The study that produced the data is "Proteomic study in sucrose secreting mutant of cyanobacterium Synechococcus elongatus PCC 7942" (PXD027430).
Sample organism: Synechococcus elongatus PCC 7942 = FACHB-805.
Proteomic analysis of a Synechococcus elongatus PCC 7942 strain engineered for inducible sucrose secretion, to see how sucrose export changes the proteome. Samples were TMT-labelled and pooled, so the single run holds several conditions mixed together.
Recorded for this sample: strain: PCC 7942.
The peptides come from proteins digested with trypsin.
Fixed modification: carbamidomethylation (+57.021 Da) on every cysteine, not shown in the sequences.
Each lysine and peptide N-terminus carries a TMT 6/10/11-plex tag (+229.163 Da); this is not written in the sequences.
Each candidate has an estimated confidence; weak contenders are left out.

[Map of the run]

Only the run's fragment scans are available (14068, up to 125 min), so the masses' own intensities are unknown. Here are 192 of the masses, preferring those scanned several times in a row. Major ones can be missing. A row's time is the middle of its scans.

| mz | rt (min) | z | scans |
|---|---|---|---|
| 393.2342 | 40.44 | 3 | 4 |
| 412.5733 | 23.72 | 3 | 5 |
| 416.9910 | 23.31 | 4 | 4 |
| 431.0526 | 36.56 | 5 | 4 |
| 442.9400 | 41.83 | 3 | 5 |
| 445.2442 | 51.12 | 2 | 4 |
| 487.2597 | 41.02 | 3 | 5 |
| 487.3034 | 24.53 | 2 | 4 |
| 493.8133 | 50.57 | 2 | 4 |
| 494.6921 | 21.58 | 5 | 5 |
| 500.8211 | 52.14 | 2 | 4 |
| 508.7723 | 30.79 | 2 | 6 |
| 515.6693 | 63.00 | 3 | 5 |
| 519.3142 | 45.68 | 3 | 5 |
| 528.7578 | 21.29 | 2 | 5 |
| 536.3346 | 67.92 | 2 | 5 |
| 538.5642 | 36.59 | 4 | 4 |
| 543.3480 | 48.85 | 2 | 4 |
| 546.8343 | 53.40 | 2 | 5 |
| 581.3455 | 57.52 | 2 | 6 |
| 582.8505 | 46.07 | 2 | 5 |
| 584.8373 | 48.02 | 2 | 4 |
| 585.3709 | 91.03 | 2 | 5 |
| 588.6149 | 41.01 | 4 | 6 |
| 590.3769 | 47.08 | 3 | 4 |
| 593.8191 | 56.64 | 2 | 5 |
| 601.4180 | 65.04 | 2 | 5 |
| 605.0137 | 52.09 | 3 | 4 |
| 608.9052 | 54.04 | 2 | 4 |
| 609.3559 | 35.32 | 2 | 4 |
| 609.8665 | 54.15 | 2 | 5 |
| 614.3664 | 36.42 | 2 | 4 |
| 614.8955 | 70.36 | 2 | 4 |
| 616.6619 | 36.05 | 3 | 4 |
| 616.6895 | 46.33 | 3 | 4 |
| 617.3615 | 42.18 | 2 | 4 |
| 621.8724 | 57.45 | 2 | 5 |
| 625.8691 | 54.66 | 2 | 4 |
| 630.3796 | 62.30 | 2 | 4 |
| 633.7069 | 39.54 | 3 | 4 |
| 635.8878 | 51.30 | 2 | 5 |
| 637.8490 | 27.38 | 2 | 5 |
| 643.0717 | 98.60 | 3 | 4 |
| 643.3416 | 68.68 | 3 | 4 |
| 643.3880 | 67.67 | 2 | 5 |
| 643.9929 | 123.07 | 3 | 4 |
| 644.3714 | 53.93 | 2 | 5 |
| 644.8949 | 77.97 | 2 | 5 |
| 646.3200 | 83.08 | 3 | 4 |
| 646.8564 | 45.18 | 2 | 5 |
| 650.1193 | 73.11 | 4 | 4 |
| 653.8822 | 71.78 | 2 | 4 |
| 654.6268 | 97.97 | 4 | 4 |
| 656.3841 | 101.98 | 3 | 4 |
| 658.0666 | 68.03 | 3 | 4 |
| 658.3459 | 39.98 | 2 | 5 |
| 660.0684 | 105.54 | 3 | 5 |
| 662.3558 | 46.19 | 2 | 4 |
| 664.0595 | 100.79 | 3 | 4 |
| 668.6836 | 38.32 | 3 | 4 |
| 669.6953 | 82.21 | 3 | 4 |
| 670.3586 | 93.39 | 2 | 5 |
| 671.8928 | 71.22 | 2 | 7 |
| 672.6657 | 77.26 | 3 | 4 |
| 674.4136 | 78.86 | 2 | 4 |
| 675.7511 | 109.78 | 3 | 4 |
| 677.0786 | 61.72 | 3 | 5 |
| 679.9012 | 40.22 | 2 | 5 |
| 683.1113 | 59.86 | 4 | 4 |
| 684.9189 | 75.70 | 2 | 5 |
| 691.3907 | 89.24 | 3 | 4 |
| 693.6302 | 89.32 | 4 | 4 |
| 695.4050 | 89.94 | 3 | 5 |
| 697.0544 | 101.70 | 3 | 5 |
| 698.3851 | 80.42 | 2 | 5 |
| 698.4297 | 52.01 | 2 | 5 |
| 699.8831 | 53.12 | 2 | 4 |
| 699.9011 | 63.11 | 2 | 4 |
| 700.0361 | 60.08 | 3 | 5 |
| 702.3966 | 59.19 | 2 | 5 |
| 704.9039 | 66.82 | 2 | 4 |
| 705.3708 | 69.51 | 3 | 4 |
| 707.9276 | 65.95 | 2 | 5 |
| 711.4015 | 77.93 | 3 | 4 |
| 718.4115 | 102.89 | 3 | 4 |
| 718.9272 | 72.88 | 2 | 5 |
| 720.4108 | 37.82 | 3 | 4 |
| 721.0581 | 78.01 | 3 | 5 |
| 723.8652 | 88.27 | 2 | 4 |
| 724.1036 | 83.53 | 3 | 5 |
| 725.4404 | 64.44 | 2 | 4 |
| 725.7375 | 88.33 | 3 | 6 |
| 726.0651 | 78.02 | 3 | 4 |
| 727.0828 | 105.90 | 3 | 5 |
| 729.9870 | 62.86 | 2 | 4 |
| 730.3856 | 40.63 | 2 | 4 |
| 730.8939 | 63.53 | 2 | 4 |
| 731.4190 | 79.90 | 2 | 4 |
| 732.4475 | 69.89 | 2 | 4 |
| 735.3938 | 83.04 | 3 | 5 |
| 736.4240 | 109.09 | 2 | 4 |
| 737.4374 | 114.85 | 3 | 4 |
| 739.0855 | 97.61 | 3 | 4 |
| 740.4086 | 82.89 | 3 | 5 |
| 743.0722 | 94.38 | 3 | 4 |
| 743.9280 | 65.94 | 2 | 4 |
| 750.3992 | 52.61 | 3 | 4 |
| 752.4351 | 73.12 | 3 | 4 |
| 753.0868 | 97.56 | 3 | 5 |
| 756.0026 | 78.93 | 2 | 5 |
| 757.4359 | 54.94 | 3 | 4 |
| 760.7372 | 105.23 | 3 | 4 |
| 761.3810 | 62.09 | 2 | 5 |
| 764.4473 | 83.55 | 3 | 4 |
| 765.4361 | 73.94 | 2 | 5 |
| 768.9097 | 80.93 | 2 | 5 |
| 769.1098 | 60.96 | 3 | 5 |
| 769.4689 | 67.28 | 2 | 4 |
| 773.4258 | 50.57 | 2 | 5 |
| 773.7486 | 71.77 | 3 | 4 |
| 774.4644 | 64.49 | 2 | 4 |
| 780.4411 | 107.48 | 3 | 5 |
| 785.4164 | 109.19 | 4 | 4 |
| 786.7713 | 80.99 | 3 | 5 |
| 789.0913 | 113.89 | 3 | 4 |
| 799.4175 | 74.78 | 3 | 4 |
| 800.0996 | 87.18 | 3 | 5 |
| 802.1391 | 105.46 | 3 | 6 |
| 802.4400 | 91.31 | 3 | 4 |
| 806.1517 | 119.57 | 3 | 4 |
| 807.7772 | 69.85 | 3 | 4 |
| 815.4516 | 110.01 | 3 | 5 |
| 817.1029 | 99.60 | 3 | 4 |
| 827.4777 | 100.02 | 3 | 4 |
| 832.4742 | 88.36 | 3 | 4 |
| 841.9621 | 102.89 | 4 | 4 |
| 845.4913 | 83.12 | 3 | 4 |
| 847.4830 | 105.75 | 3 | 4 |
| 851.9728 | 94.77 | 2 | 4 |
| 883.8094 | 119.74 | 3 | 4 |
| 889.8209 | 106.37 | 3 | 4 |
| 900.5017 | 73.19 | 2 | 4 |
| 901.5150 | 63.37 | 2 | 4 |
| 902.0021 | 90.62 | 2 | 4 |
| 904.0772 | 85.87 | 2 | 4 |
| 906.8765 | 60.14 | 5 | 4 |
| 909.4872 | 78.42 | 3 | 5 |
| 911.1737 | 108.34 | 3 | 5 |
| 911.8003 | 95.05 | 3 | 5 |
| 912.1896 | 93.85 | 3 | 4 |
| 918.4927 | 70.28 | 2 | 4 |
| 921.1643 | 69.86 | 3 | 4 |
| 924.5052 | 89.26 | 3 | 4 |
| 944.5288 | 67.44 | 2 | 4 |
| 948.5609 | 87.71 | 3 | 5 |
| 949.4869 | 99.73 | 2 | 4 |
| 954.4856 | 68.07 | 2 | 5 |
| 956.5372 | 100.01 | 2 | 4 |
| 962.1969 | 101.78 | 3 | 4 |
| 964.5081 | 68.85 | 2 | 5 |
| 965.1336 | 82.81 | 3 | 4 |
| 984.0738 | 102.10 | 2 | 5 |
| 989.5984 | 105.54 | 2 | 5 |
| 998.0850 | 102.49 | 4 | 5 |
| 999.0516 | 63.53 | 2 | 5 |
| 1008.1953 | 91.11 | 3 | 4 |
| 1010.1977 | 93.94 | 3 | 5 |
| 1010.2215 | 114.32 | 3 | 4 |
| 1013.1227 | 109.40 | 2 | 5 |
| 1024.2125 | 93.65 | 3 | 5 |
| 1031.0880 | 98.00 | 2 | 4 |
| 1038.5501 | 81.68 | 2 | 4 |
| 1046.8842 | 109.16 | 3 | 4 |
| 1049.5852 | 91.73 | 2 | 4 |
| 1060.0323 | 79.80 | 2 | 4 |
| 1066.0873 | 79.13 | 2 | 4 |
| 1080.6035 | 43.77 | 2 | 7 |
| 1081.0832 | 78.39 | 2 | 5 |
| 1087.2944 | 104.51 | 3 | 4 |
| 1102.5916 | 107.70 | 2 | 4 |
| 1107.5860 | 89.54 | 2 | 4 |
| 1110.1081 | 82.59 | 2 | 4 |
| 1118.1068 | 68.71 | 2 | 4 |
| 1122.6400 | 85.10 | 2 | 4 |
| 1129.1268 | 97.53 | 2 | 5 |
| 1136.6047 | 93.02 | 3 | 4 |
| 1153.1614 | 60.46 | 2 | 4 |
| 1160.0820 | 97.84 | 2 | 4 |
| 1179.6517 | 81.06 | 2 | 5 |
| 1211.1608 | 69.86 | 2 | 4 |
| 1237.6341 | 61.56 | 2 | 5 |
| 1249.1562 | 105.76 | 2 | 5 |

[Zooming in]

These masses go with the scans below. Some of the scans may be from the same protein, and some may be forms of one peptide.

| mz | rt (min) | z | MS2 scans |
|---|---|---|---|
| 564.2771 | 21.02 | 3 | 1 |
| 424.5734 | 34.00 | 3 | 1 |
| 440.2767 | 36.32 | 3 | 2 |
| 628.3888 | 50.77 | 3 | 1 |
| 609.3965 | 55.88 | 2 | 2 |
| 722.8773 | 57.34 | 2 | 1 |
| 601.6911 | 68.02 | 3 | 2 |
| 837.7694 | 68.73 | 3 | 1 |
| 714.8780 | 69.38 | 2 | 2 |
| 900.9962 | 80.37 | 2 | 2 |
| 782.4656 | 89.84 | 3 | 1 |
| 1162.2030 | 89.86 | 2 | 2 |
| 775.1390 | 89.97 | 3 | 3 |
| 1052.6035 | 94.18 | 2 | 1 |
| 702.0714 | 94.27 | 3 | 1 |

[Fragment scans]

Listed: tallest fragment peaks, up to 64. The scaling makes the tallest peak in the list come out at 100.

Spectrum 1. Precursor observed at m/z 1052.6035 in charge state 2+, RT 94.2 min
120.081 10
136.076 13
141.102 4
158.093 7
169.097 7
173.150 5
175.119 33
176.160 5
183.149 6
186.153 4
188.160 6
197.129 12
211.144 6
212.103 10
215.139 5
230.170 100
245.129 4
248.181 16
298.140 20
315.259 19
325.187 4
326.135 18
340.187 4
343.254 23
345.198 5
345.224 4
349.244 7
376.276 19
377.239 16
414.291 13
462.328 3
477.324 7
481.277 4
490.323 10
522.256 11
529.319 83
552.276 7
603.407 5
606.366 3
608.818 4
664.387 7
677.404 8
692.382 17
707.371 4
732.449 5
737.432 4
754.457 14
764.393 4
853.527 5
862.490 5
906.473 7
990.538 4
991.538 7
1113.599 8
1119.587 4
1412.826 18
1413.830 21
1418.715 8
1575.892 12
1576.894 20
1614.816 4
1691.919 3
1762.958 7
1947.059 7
Annotation: {"175.12": "y1", "754.46": "y7", "853.53": "y8", "1412.83": "y13", "1575.89": "y14", "343.25": "b1", "414.29": "b2", "529.32": "b3", "692.38": "b4", "158.09": "y1-NH3", "737.43": "y7-NH3", "315.26": "a1", "664.39": "a4", "325.19": "int(PNL)", "481.28": "int(PNLGV)", "120.08": "imm F", "136.08": "imm Y", "230.17": "whole tag", "1413.83": "y13 isotope", "1576.89": "y14 isotope"}
Suggested sequence: IADYPFTTLVPNLGVVR (fairly high, 90%)

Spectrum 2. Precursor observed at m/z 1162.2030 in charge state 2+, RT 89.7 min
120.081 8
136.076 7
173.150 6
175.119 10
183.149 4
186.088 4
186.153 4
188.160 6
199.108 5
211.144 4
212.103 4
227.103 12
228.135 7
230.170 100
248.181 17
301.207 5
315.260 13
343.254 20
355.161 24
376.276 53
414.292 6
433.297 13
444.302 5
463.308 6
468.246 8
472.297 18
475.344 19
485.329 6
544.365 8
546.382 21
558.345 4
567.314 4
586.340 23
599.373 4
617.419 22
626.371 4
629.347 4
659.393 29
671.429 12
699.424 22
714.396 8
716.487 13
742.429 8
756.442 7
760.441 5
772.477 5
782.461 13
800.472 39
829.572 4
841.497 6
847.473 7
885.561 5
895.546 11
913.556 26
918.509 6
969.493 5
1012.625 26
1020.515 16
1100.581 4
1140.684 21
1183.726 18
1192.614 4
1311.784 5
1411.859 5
Annotation: {"376.28": "y1", "475.34": "y2", "546.38": "y3", "617.42": "y4", "716.49": "y5", "829.57": "y6", "1183.73": "y9", "1311.78": "y10", "343.25": "b1", "472.30": "b2", "586.34": "b3", "699.42": "b4", "800.47": "b5", "913.56": "b6", "1012.63": "b7", "1140.68": "b8", "782.46": "b5-H2O", "895.55": "b6-H2O", "315.26": "a1", "444.30": "a2", "558.35": "a3", "671.43": "a4", "772.48": "a5", "885.56": "a6", "199.11": "int(PE-CO)", "227.10": "int(PE)", "228.14": "int(NL)", "355.16": "int(QPE)", "468.25": "int(PEQI)", "567.31": "int(PEQIV)", "230.17": "whole tag"}
Suggested sequence: LENLTIVQPEQIVAAVK (high, 99%)

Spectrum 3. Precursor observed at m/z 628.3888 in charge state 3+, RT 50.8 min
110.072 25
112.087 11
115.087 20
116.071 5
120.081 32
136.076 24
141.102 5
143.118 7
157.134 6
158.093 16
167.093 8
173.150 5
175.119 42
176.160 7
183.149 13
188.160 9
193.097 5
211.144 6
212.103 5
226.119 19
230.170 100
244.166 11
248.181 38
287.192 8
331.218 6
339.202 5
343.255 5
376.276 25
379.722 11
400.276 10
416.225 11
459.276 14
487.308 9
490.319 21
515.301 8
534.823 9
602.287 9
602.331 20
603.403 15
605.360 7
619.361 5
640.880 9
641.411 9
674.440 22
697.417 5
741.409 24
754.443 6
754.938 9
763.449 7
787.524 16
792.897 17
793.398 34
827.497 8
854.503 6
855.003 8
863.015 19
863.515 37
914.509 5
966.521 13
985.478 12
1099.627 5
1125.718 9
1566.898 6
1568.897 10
Annotation: {"376.28": "y1", "490.32": "y2", "603.40": "y3", "674.44": "y4", "787.52": "y5", "1125.72": "y8", "641.41": "y9++", "287.19": "b1", "400.28": "b2", "487.31": "b3", "602.33": "b4", "379.72": "b5++", "605.36": "b9++", "640.88": "b10++", "697.42": "b11++", "754.44": "b12++", "741.41": "b5-NH3", "966.52": "b7-NH3", "339.20": "int(PQI)", "112.09": "imm R-NH3", "230.17": "whole tag", "754.94": "b12++ isotope"}
Suggested sequence: GLSDRPQILALNK (high, 99%)

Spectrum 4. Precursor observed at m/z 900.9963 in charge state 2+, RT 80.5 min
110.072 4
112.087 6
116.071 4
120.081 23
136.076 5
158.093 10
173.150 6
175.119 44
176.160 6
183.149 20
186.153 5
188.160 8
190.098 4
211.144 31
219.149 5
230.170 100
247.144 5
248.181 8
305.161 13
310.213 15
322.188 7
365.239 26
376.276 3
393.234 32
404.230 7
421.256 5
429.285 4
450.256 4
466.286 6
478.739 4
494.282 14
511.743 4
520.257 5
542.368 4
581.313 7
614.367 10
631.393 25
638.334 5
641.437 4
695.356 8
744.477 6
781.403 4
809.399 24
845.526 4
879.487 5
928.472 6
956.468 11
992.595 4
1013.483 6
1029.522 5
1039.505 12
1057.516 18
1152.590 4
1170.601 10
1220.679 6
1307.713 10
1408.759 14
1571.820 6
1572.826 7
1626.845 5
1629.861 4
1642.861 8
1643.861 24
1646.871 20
Annotation: {"175.12": "y1", "322.19": "y2", "421.26": "y3", "631.39": "y5", "744.48": "y6", "845.53": "y7", "992.60": "y8", "1220.68": "y11", "1307.71": "y12", "1408.76": "y13", "393.23": "b1", "494.28": "b2", "581.31": "b3", "638.33": "b4", "695.36": "b5", "809.40": "b6", "956.47": "b7", "1057.52": "b8", "1170.60": "b9", "158.09": "y1-NH3", "305.16": "y2-NH3", "404.23": "y3-NH3", "614.37": "y5-NH3", "1039.51": "b8-H2O", "1152.59": "b9-H2O", "365.24": "a1", "466.29": "a2", "781.40": "a6", "928.47": "a7", "1029.52": "a8", "183.15": "int(IP-CO)", "211.14": "int(IP)", "219.15": "int(VF-CO)", "247.14": "int(VF)", "310.21": "int(PIV)", "112.09": "imm R-NH3", "120.08": "imm F", "136.08": "imm Y", "230.17": "whole tag"}
Suggested sequence: YTSGGNFTIPIVFR (high, 99%)

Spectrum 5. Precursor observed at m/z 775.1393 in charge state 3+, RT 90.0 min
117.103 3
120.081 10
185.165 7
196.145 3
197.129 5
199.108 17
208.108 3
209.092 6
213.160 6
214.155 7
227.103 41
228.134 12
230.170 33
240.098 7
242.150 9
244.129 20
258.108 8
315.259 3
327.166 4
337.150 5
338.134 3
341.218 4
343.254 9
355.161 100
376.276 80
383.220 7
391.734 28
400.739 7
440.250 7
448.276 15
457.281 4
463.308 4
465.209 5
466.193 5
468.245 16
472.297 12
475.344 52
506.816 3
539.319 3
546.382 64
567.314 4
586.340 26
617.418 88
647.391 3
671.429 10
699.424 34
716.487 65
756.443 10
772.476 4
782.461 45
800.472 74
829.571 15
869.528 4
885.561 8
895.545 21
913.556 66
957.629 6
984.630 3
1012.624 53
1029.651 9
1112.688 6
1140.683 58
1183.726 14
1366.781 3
Same neutral mass as scan 2, in a different charge state and at about the same time. The peaks in common include that scan's b8, y1, y2, y3, y4, y5, y6 and y9.
Annotation: {"376.28": "y1", "475.34": "y2", "546.38": "y3", "617.42": "y4", "716.49": "y5", "829.57": "y6", "957.63": "y7", "1183.73": "y9", "343.25": "b1", "472.30": "b2", "586.34": "b3", "699.42": "b4", "800.47": "b5", "913.56": "b6", "1012.62": "b7", "1140.68": "b8", "1366.78": "b10", "647.39": "y10-H2O++", "782.46": "b5-H2O", "895.55": "b6-H2O", "315.26": "a1", "671.43": "a4", "772.48": "a5", "885.56": "a6", "984.63": "a7", "1112.69": "a8", "185.17": "int(IV-CO)", "199.11": "int(PE-CO)", "209.09": "int(PE-H2O)", "213.16": "int(IV)", "214.16": "int(QI-CO)", "227.10": "int(PE)", "228.13": "int(NL)", "240.10": "int(EQ-H2O)", "242.15": "int(QI)", "258.11": "int(EQ)", "337.15": "int(QPE-H2O)", "341.22": "int(IVQ)", "355.16": "int(QPE)", "468.25": "int(PEQI)", "567.31": "int(PEQIV)", "230.17": "whole tag"}
Suggested sequence: LENLTIVQPEQIVAAVK (high, 99%)

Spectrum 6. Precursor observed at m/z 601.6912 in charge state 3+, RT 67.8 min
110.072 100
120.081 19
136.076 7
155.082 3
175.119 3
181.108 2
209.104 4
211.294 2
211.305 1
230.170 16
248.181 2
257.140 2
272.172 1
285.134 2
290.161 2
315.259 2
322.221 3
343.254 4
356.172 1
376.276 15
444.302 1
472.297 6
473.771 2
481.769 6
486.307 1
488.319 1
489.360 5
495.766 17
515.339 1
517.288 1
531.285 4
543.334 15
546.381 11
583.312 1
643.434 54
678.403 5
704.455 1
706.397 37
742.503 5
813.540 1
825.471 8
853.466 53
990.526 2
Annotation: {"376.28": "y1", "489.36": "y2", "546.38": "y3", "643.43": "y4", "322.22": "y4++", "742.50": "y5", "813.54": "y6", "343.25": "b1", "472.30": "b2", "543.33": "b3", "706.40": "b4", "853.47": "b5", "990.53": "b6", "495.77": "b6++", "531.29": "b7++", "315.26": "a1", "444.30": "a2", "515.34": "a3", "678.40": "a4", "825.47": "a5", "155.08": "int(PG)", "181.11": "int(HA-CO)", "209.10": "int(HA)", "257.14": "int(FH-CO)", "285.13": "int(FH)", "356.17": "int(FHA)", "110.07": "imm H", "120.08": "imm F", "136.08": "imm Y", "230.17": "whole tag"}
Suggested sequence: LEAYFHAVPGLK (high, 99%)

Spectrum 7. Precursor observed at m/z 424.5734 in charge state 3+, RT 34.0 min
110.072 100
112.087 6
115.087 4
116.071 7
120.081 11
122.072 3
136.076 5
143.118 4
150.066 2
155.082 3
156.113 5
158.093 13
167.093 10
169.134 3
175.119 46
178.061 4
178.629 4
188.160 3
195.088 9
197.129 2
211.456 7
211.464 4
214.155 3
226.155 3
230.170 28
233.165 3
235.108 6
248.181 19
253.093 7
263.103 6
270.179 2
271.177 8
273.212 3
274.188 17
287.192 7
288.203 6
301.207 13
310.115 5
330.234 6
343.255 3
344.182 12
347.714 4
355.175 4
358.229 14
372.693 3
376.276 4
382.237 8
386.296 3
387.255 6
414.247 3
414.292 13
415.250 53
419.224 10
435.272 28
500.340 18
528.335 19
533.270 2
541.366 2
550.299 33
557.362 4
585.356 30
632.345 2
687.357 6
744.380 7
Annotation: {"175.12": "y1", "288.20": "y2", "435.27": "y3", "550.30": "y4", "687.36": "y5", "344.18": "y5++", "744.38": "y6", "372.69": "y6++", "287.19": "b1", "358.23": "b2", "415.25": "b3", "528.34": "b4", "585.36": "b5", "419.22": "b7++", "158.09": "y1-NH3", "271.18": "y2-NH3", "533.27": "y4-NH3", "330.23": "a2", "387.26": "a3", "500.34": "a4", "557.36": "a5", "167.09": "int(GH-CO)", "195.09": "int(GH)", "235.11": "int(DF-CO)", "253.09": "int(HD)", "263.10": "int(DF)", "310.12": "int(GHD)", "110.07": "imm H", "112.09": "imm R-NH3", "120.08": "imm F", "230.17": "whole tag"}
Suggested sequence: GAGLGHDFLR (high, 99%)

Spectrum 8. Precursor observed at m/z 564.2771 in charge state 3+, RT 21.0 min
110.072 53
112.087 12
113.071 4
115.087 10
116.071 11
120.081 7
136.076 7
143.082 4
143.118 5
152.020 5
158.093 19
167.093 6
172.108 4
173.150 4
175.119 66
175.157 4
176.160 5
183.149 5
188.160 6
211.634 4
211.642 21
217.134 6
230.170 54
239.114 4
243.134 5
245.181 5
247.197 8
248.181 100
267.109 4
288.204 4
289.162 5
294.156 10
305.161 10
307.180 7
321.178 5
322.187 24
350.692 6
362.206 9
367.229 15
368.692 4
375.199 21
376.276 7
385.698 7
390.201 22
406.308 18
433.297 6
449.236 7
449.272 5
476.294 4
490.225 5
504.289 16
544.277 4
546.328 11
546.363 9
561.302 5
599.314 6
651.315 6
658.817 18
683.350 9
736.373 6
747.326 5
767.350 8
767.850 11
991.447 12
Annotation: {"175.12": "y1", "375.20": "y3", "490.23": "y4", "747.33": "y6", "991.45": "y8", "651.32": "y11++", "390.20": "b1", "544.28": "b3", "350.69": "b4++", "658.82": "b9++", "158.09": "y1-NH3", "683.35": "b4-NH3", "362.21": "a1", "112.09": "imm R-NH3", "120.08": "imm F", "230.17": "whole tag"}
Suggested sequence: CPGRPFQEDAER (high, 99%)

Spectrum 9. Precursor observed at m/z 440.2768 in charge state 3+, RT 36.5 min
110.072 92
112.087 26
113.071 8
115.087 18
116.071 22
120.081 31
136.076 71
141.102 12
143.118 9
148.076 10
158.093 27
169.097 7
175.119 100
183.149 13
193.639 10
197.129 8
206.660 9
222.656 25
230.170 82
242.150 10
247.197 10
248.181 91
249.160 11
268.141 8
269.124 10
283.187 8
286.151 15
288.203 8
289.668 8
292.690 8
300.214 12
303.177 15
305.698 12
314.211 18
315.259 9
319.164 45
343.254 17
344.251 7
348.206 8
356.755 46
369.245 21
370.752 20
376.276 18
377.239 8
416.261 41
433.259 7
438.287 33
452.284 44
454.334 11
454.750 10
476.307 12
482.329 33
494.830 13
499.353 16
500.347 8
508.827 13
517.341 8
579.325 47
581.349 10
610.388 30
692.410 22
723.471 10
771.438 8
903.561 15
Annotation: {"175.12": "y1", "303.18": "y2", "416.26": "y3", "579.33": "y4", "692.41": "y5", "193.64": "b1++", "499.35": "b2", "314.21": "b3++", "370.75": "b4++", "903.56": "b5", "452.28": "b5++", "508.83": "b6++", "158.09": "y1-NH3", "286.15": "y2-NH3", "482.33": "b2-NH3", "610.39": "b3-NH3", "305.70": "b3-NH3++", "723.47": "b4-NH3", "112.09": "imm R-NH3", "136.08": "imm Y", "230.17": "whole tag"}
Suggested sequence: RLQLYLQR (high, 99%)

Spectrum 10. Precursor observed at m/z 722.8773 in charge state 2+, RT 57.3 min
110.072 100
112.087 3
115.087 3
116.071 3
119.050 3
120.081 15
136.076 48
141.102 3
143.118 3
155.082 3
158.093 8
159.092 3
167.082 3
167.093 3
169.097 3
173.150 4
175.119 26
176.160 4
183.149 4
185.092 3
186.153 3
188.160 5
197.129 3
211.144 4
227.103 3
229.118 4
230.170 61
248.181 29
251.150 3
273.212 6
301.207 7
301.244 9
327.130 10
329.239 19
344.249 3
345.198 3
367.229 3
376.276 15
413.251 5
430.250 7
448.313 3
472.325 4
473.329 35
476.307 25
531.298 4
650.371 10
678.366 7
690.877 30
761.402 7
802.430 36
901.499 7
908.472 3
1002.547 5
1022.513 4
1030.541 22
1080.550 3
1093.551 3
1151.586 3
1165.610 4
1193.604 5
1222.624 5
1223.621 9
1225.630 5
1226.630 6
Annotation: {"175.12": "y1", "301.21": "b1", "430.25": "b2", "531.30": "b3", "678.37": "b4", "158.09": "y1-NH3", "1080.55": "y9-CH4SO", "761.40": "b5-CH4SO", "908.47": "b6-CH4SO", "1022.51": "b7-CH4SO", "1093.55": "b8-CH4SO", "273.21": "a1", "650.37": "a4", "690.88": "parent-CH4SO++", "112.09": "imm R-NH3", "120.08": "imm F", "230.17": "whole tag"}
Suggested sequence: AETFM[+15.9949]FNALR (fairly high, 90%)

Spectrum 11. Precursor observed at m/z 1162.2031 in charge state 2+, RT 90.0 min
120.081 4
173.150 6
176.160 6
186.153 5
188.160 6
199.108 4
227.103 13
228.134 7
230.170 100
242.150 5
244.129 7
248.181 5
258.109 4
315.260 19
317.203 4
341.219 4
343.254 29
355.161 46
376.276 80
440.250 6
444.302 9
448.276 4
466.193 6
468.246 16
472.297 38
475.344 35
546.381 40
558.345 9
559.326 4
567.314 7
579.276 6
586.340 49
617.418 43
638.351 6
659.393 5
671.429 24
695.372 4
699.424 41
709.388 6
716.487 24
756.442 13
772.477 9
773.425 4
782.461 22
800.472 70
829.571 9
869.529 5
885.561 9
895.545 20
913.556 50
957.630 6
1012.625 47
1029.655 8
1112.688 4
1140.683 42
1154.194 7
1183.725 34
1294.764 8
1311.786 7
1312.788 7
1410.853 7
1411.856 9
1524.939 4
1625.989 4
The same precursor as scan 2 and at about the same time. Recurring here: scan 2's y1, y2, y3, y4, y5, y6, y9 and y10.
Annotation: {"376.28": "y1", "475.34": "y2", "546.38": "y3", "617.42": "y4", "716.49": "y5", "829.57": "y6", "957.63": "y7", "1183.73": "y9", "1311.79": "y10", "1410.85": "y11", "343.25": "b1", "472.30": "b2", "586.34": "b3", "699.42": "b4", "800.47": "b5", "913.56": "b6", "1012.63": "b7", "1140.68": "b8", "1294.76": "y10-NH3", "782.46": "b5-H2O", "895.55": "b6-H2O", "315.26": "a1", "444.30": "a2", "558.35": "a3", "671.43": "a4", "772.48": "a5", "885.56": "a6", "1112.69": "a8", "199.11": "int(PE-CO)", "227.10": "int(PE)", "228.13": "int(NL)", "242.15": "int(QI)", "258.11": "int(EQ)", "341.22": "int(IVQ)", "355.16": "int(QPE)", "468.25": "int(PEQI)", "567.31": "int(PEQIV)", "638.35": "int(PEQIVA)", "230.17": "whole tag", "1312.79": "y10 isotope", "1411.86": "y11 isotope"}
Suggested sequence: LENLTIVQPEQIVAAVK (high, 99%)

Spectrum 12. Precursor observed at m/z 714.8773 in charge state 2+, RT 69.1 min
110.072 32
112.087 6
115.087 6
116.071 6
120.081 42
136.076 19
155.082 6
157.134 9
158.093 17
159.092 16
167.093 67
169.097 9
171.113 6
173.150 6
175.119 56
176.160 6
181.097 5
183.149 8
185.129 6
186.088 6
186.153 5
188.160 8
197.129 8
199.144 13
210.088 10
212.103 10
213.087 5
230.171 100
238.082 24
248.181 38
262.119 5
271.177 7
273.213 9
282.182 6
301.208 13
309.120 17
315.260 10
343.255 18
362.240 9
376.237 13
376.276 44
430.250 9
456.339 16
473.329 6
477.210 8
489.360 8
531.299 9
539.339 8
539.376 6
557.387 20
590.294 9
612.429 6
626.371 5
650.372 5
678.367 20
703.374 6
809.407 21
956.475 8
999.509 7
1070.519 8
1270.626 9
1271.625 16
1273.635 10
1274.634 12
Compared with scan 10, this peptide measures about 16.00 Da lighter. Recurring here: scan 10's b1, b2, b3, b4 and y1.
Annotation: {"175.12": "y1", "999.51": "y8", "301.21": "b1", "430.25": "b2", "531.30": "b3", "678.37": "b4", "809.41": "b5", "956.48": "b6", "1070.52": "b7", "158.09": "y1-NH3", "271.18": "y2-NH3", "273.21": "a1", "650.37": "a4", "112.09": "imm R-NH3", "120.08": "imm F", "230.17": "whole tag"}
Suggested sequence: AETFMFNALR (high, 99%)

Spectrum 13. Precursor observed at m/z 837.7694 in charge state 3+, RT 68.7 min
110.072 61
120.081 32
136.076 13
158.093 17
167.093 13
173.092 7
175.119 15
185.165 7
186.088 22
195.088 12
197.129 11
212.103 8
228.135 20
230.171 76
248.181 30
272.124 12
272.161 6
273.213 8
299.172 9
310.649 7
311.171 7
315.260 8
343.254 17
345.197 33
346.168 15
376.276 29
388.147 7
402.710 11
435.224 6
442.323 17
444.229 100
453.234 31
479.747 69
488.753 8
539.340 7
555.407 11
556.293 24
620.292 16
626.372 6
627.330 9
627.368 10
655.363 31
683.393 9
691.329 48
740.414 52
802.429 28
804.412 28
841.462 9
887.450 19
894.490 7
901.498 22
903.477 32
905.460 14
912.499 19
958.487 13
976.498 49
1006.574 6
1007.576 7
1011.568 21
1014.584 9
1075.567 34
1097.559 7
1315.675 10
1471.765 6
Annotation: {"376.28": "y1", "539.34": "y2", "626.37": "y3", "683.39": "y4", "740.41": "y5", "903.48": "y6", "1097.56": "y8", "345.20": "b1", "556.29": "b3", "655.36": "b4", "802.43": "b5", "901.50": "b6", "1014.58": "b7", "1315.68": "b10", "1471.77": "b12", "627.37": "a4", "272.12": "int(DVG)", "311.17": "int(PNV)", "110.07": "imm H", "120.08": "imm F", "136.08": "imm Y", "230.17": "whole tag"}
Suggested sequence: DPNVFVLGEDVGHYGGSYK (high, 99%)

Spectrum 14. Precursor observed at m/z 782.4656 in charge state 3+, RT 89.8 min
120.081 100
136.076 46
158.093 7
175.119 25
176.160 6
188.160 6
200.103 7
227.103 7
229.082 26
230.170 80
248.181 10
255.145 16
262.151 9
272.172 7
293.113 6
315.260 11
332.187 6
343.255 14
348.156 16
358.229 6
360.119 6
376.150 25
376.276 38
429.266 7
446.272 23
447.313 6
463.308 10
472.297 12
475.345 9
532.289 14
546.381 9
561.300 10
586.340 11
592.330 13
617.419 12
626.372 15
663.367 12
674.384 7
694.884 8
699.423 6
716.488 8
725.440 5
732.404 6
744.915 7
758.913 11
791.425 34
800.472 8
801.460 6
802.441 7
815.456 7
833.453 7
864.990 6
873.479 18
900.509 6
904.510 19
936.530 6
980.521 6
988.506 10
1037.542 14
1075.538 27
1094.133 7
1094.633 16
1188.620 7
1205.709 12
Against scan 5, this peptide measures about 21.98 Da heavier. Recurring here: that scan's b3, b4, b5, y1, y2, y3, y4 and y5. Moved by the same mass: scan 5's y9 to 1205.71.
Annotation: {"376.28": "y1", "475.35": "y2", "546.38": "y3", "617.42": "y4", "716.49": "y5", "1205.71": "y9", "343.26": "b1", "472.30": "b2", "586.34": "b3", "699.42": "b4", "800.47": "b5", "315.26": "a1", "230.17": "whole tag"}
Suggested sequence: LENLTIVQPEQIVAAVK, carrying a sodium ion in place of a proton (+21.982 Da) at an undetermined site (fairly high, 90%)

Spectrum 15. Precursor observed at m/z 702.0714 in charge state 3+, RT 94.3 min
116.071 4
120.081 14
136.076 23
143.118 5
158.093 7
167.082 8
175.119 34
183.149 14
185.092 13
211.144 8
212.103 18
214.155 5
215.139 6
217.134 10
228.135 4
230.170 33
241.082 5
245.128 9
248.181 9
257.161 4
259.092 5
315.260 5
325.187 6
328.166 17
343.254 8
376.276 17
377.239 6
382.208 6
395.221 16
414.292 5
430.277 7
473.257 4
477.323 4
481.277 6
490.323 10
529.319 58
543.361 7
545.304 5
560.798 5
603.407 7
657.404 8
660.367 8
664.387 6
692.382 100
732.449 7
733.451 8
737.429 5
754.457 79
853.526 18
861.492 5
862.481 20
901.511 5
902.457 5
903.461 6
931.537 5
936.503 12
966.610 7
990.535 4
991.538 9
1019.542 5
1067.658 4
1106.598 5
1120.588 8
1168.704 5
Same neutral mass as scan 1, at another charge and at about the same time. The peaks in common include that scan's b1, b2, b3, b4, y1, y7 and y8.
Annotation: {"175.12": "y1", "430.28": "y4", "543.36": "y5", "657.40": "y6", "754.46": "y7", "853.53": "y8", "966.61": "y9", "1067.66": "y10", "1168.70": "y11", "343.25": "b1", "414.29": "b2", "529.32": "b3", "692.38": "b4", "936.50": "b6", "158.09": "y1-NH3", "257.16": "y2-NH3", "737.43": "y7-NH3", "1019.54": "b7-H2O", "1120.59": "b8-H2O", "315.26": "a1", "664.39": "a4", "212.10": "int(PN)", "215.14": "int(TL)", "217.13": "int(PF-CO)", "228.14": "int(NL)", "245.13": "int(PF)", "325.19": "int(PNL)", "382.21": "int(PNLG)", "481.28": "int(PNLGV)", "120.08": "imm F", "136.08": "imm Y", "230.17": "whole tag"}
Suggested sequence: IADYPFTTLVPNLGVVR (high, 99%)
Probably co-isolated: FLLEEEPLEEVLQER, 3+, precursor 701.38. Ions: b2 490.32, y4 545.30, b3 603.41, b4 732.45, b5 861.49, y7 902.46, b6 990.54

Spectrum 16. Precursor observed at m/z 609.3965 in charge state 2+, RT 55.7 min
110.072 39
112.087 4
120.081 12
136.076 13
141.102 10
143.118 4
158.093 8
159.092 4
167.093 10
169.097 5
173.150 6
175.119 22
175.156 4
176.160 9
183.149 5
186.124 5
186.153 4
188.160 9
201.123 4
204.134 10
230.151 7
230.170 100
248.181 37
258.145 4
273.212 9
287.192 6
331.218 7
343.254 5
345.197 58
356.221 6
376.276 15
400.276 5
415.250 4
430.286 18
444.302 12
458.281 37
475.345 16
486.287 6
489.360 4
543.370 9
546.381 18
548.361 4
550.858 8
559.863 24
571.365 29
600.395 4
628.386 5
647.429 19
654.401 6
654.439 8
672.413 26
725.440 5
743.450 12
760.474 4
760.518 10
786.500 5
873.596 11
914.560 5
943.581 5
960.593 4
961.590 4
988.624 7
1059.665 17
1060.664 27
Annotation: {"475.35": "y2", "546.38": "y3", "647.43": "y4", "760.52": "y5", "873.60": "y6", "345.20": "b1", "458.28": "b2", "571.37": "b3", "672.41": "b4", "743.45": "b5", "550.86": "b6++", "654.40": "b4-H2O", "725.44": "b5-H2O", "430.29": "a2", "543.37": "a3", "600.40": "parent-H2O++", "230.17": "whole tag"}
Suggested sequence: DLLTAKV (high, 99%)

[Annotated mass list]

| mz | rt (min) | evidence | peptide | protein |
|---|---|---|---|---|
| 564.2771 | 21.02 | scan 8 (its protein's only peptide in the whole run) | CPGRPFQEDAER | Uncharacterized protein (Q31LW1) (rests on one peptide) |
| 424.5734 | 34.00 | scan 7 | GAGLGHDFLR | obg |
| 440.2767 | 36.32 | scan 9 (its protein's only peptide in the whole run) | RLQLYLQR | nblR (rests on one peptide) |
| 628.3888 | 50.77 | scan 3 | GLSDRPQILALNK | obg |
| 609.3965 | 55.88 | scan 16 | DLLTAKV | Pyruvate/2-oxoglutarate dehydrogenase complex dehydrogenase (E1) component (Q31RZ4) |
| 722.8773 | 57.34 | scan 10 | AETFM[+15.9949]FNALR | Pyruvate/2-oxoglutarate dehydrogenase complex dehydrogenase (E1) component (Q31RZ4) |
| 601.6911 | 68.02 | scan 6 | LEAYFHAVPGLK | Pyruvate/2-oxoglutarate dehydrogenase complex dehydrogenase (E1) component (Q31RZ4) |
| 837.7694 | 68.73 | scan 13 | DPNVFVLGEDVGHYGGSYK | Pyruvate/2-oxoglutarate dehydrogenase complex dehydrogenase (E1) component (Q31RZ4) |
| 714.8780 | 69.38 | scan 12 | AETFMFNALR | Pyruvate/2-oxoglutarate dehydrogenase complex dehydrogenase (E1) component (Q31RZ4) |
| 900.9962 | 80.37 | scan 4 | YTSGGNFTIPIVFR | Pyruvate/2-oxoglutarate dehydrogenase complex dehydrogenase (E1) component (Q31RZ4) |
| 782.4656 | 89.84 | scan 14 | LENLTIVQPEQIVAAVK + a sodium ion in place of a proton (+21.982 Da) (site open) | Pyruvate/2-oxoglutarate dehydrogenase complex dehydrogenase (E1) component (Q31RZ4) |
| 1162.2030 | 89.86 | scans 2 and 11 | LENLTIVQPEQIVAAVK | Pyruvate/2-oxoglutarate dehydrogenase complex dehydrogenase (E1) component (Q31RZ4) |
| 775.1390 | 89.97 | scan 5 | LENLTIVQPEQIVAAVK | Pyruvate/2-oxoglutarate dehydrogenase complex dehydrogenase (E1) component (Q31RZ4) |
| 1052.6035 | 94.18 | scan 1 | IADYPFTTLVPNLGVVR | obg |
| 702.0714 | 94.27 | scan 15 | IADYPFTTLVPNLGVVR | obg |

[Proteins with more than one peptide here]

- Scans 1, 3, 7 and 15: 3 peptides of GTPase Obg (obg, Q31PN0). These scans cover residues 186-202, 224-233 and 269-281 of its 343 residues.
- Scans 2, 4, 5, 6, 10, 11, 12, 13, 14 and 16: 6 peptides of Pyruvate/2-oxoglutarate dehydrogenase complex dehydrogenase (E1) component (Synpcc7942_0143, Q31RZ4). These scans cover residues 2-11, 21-39, 102-115, 132-143 and 303-326 of its 326 residues.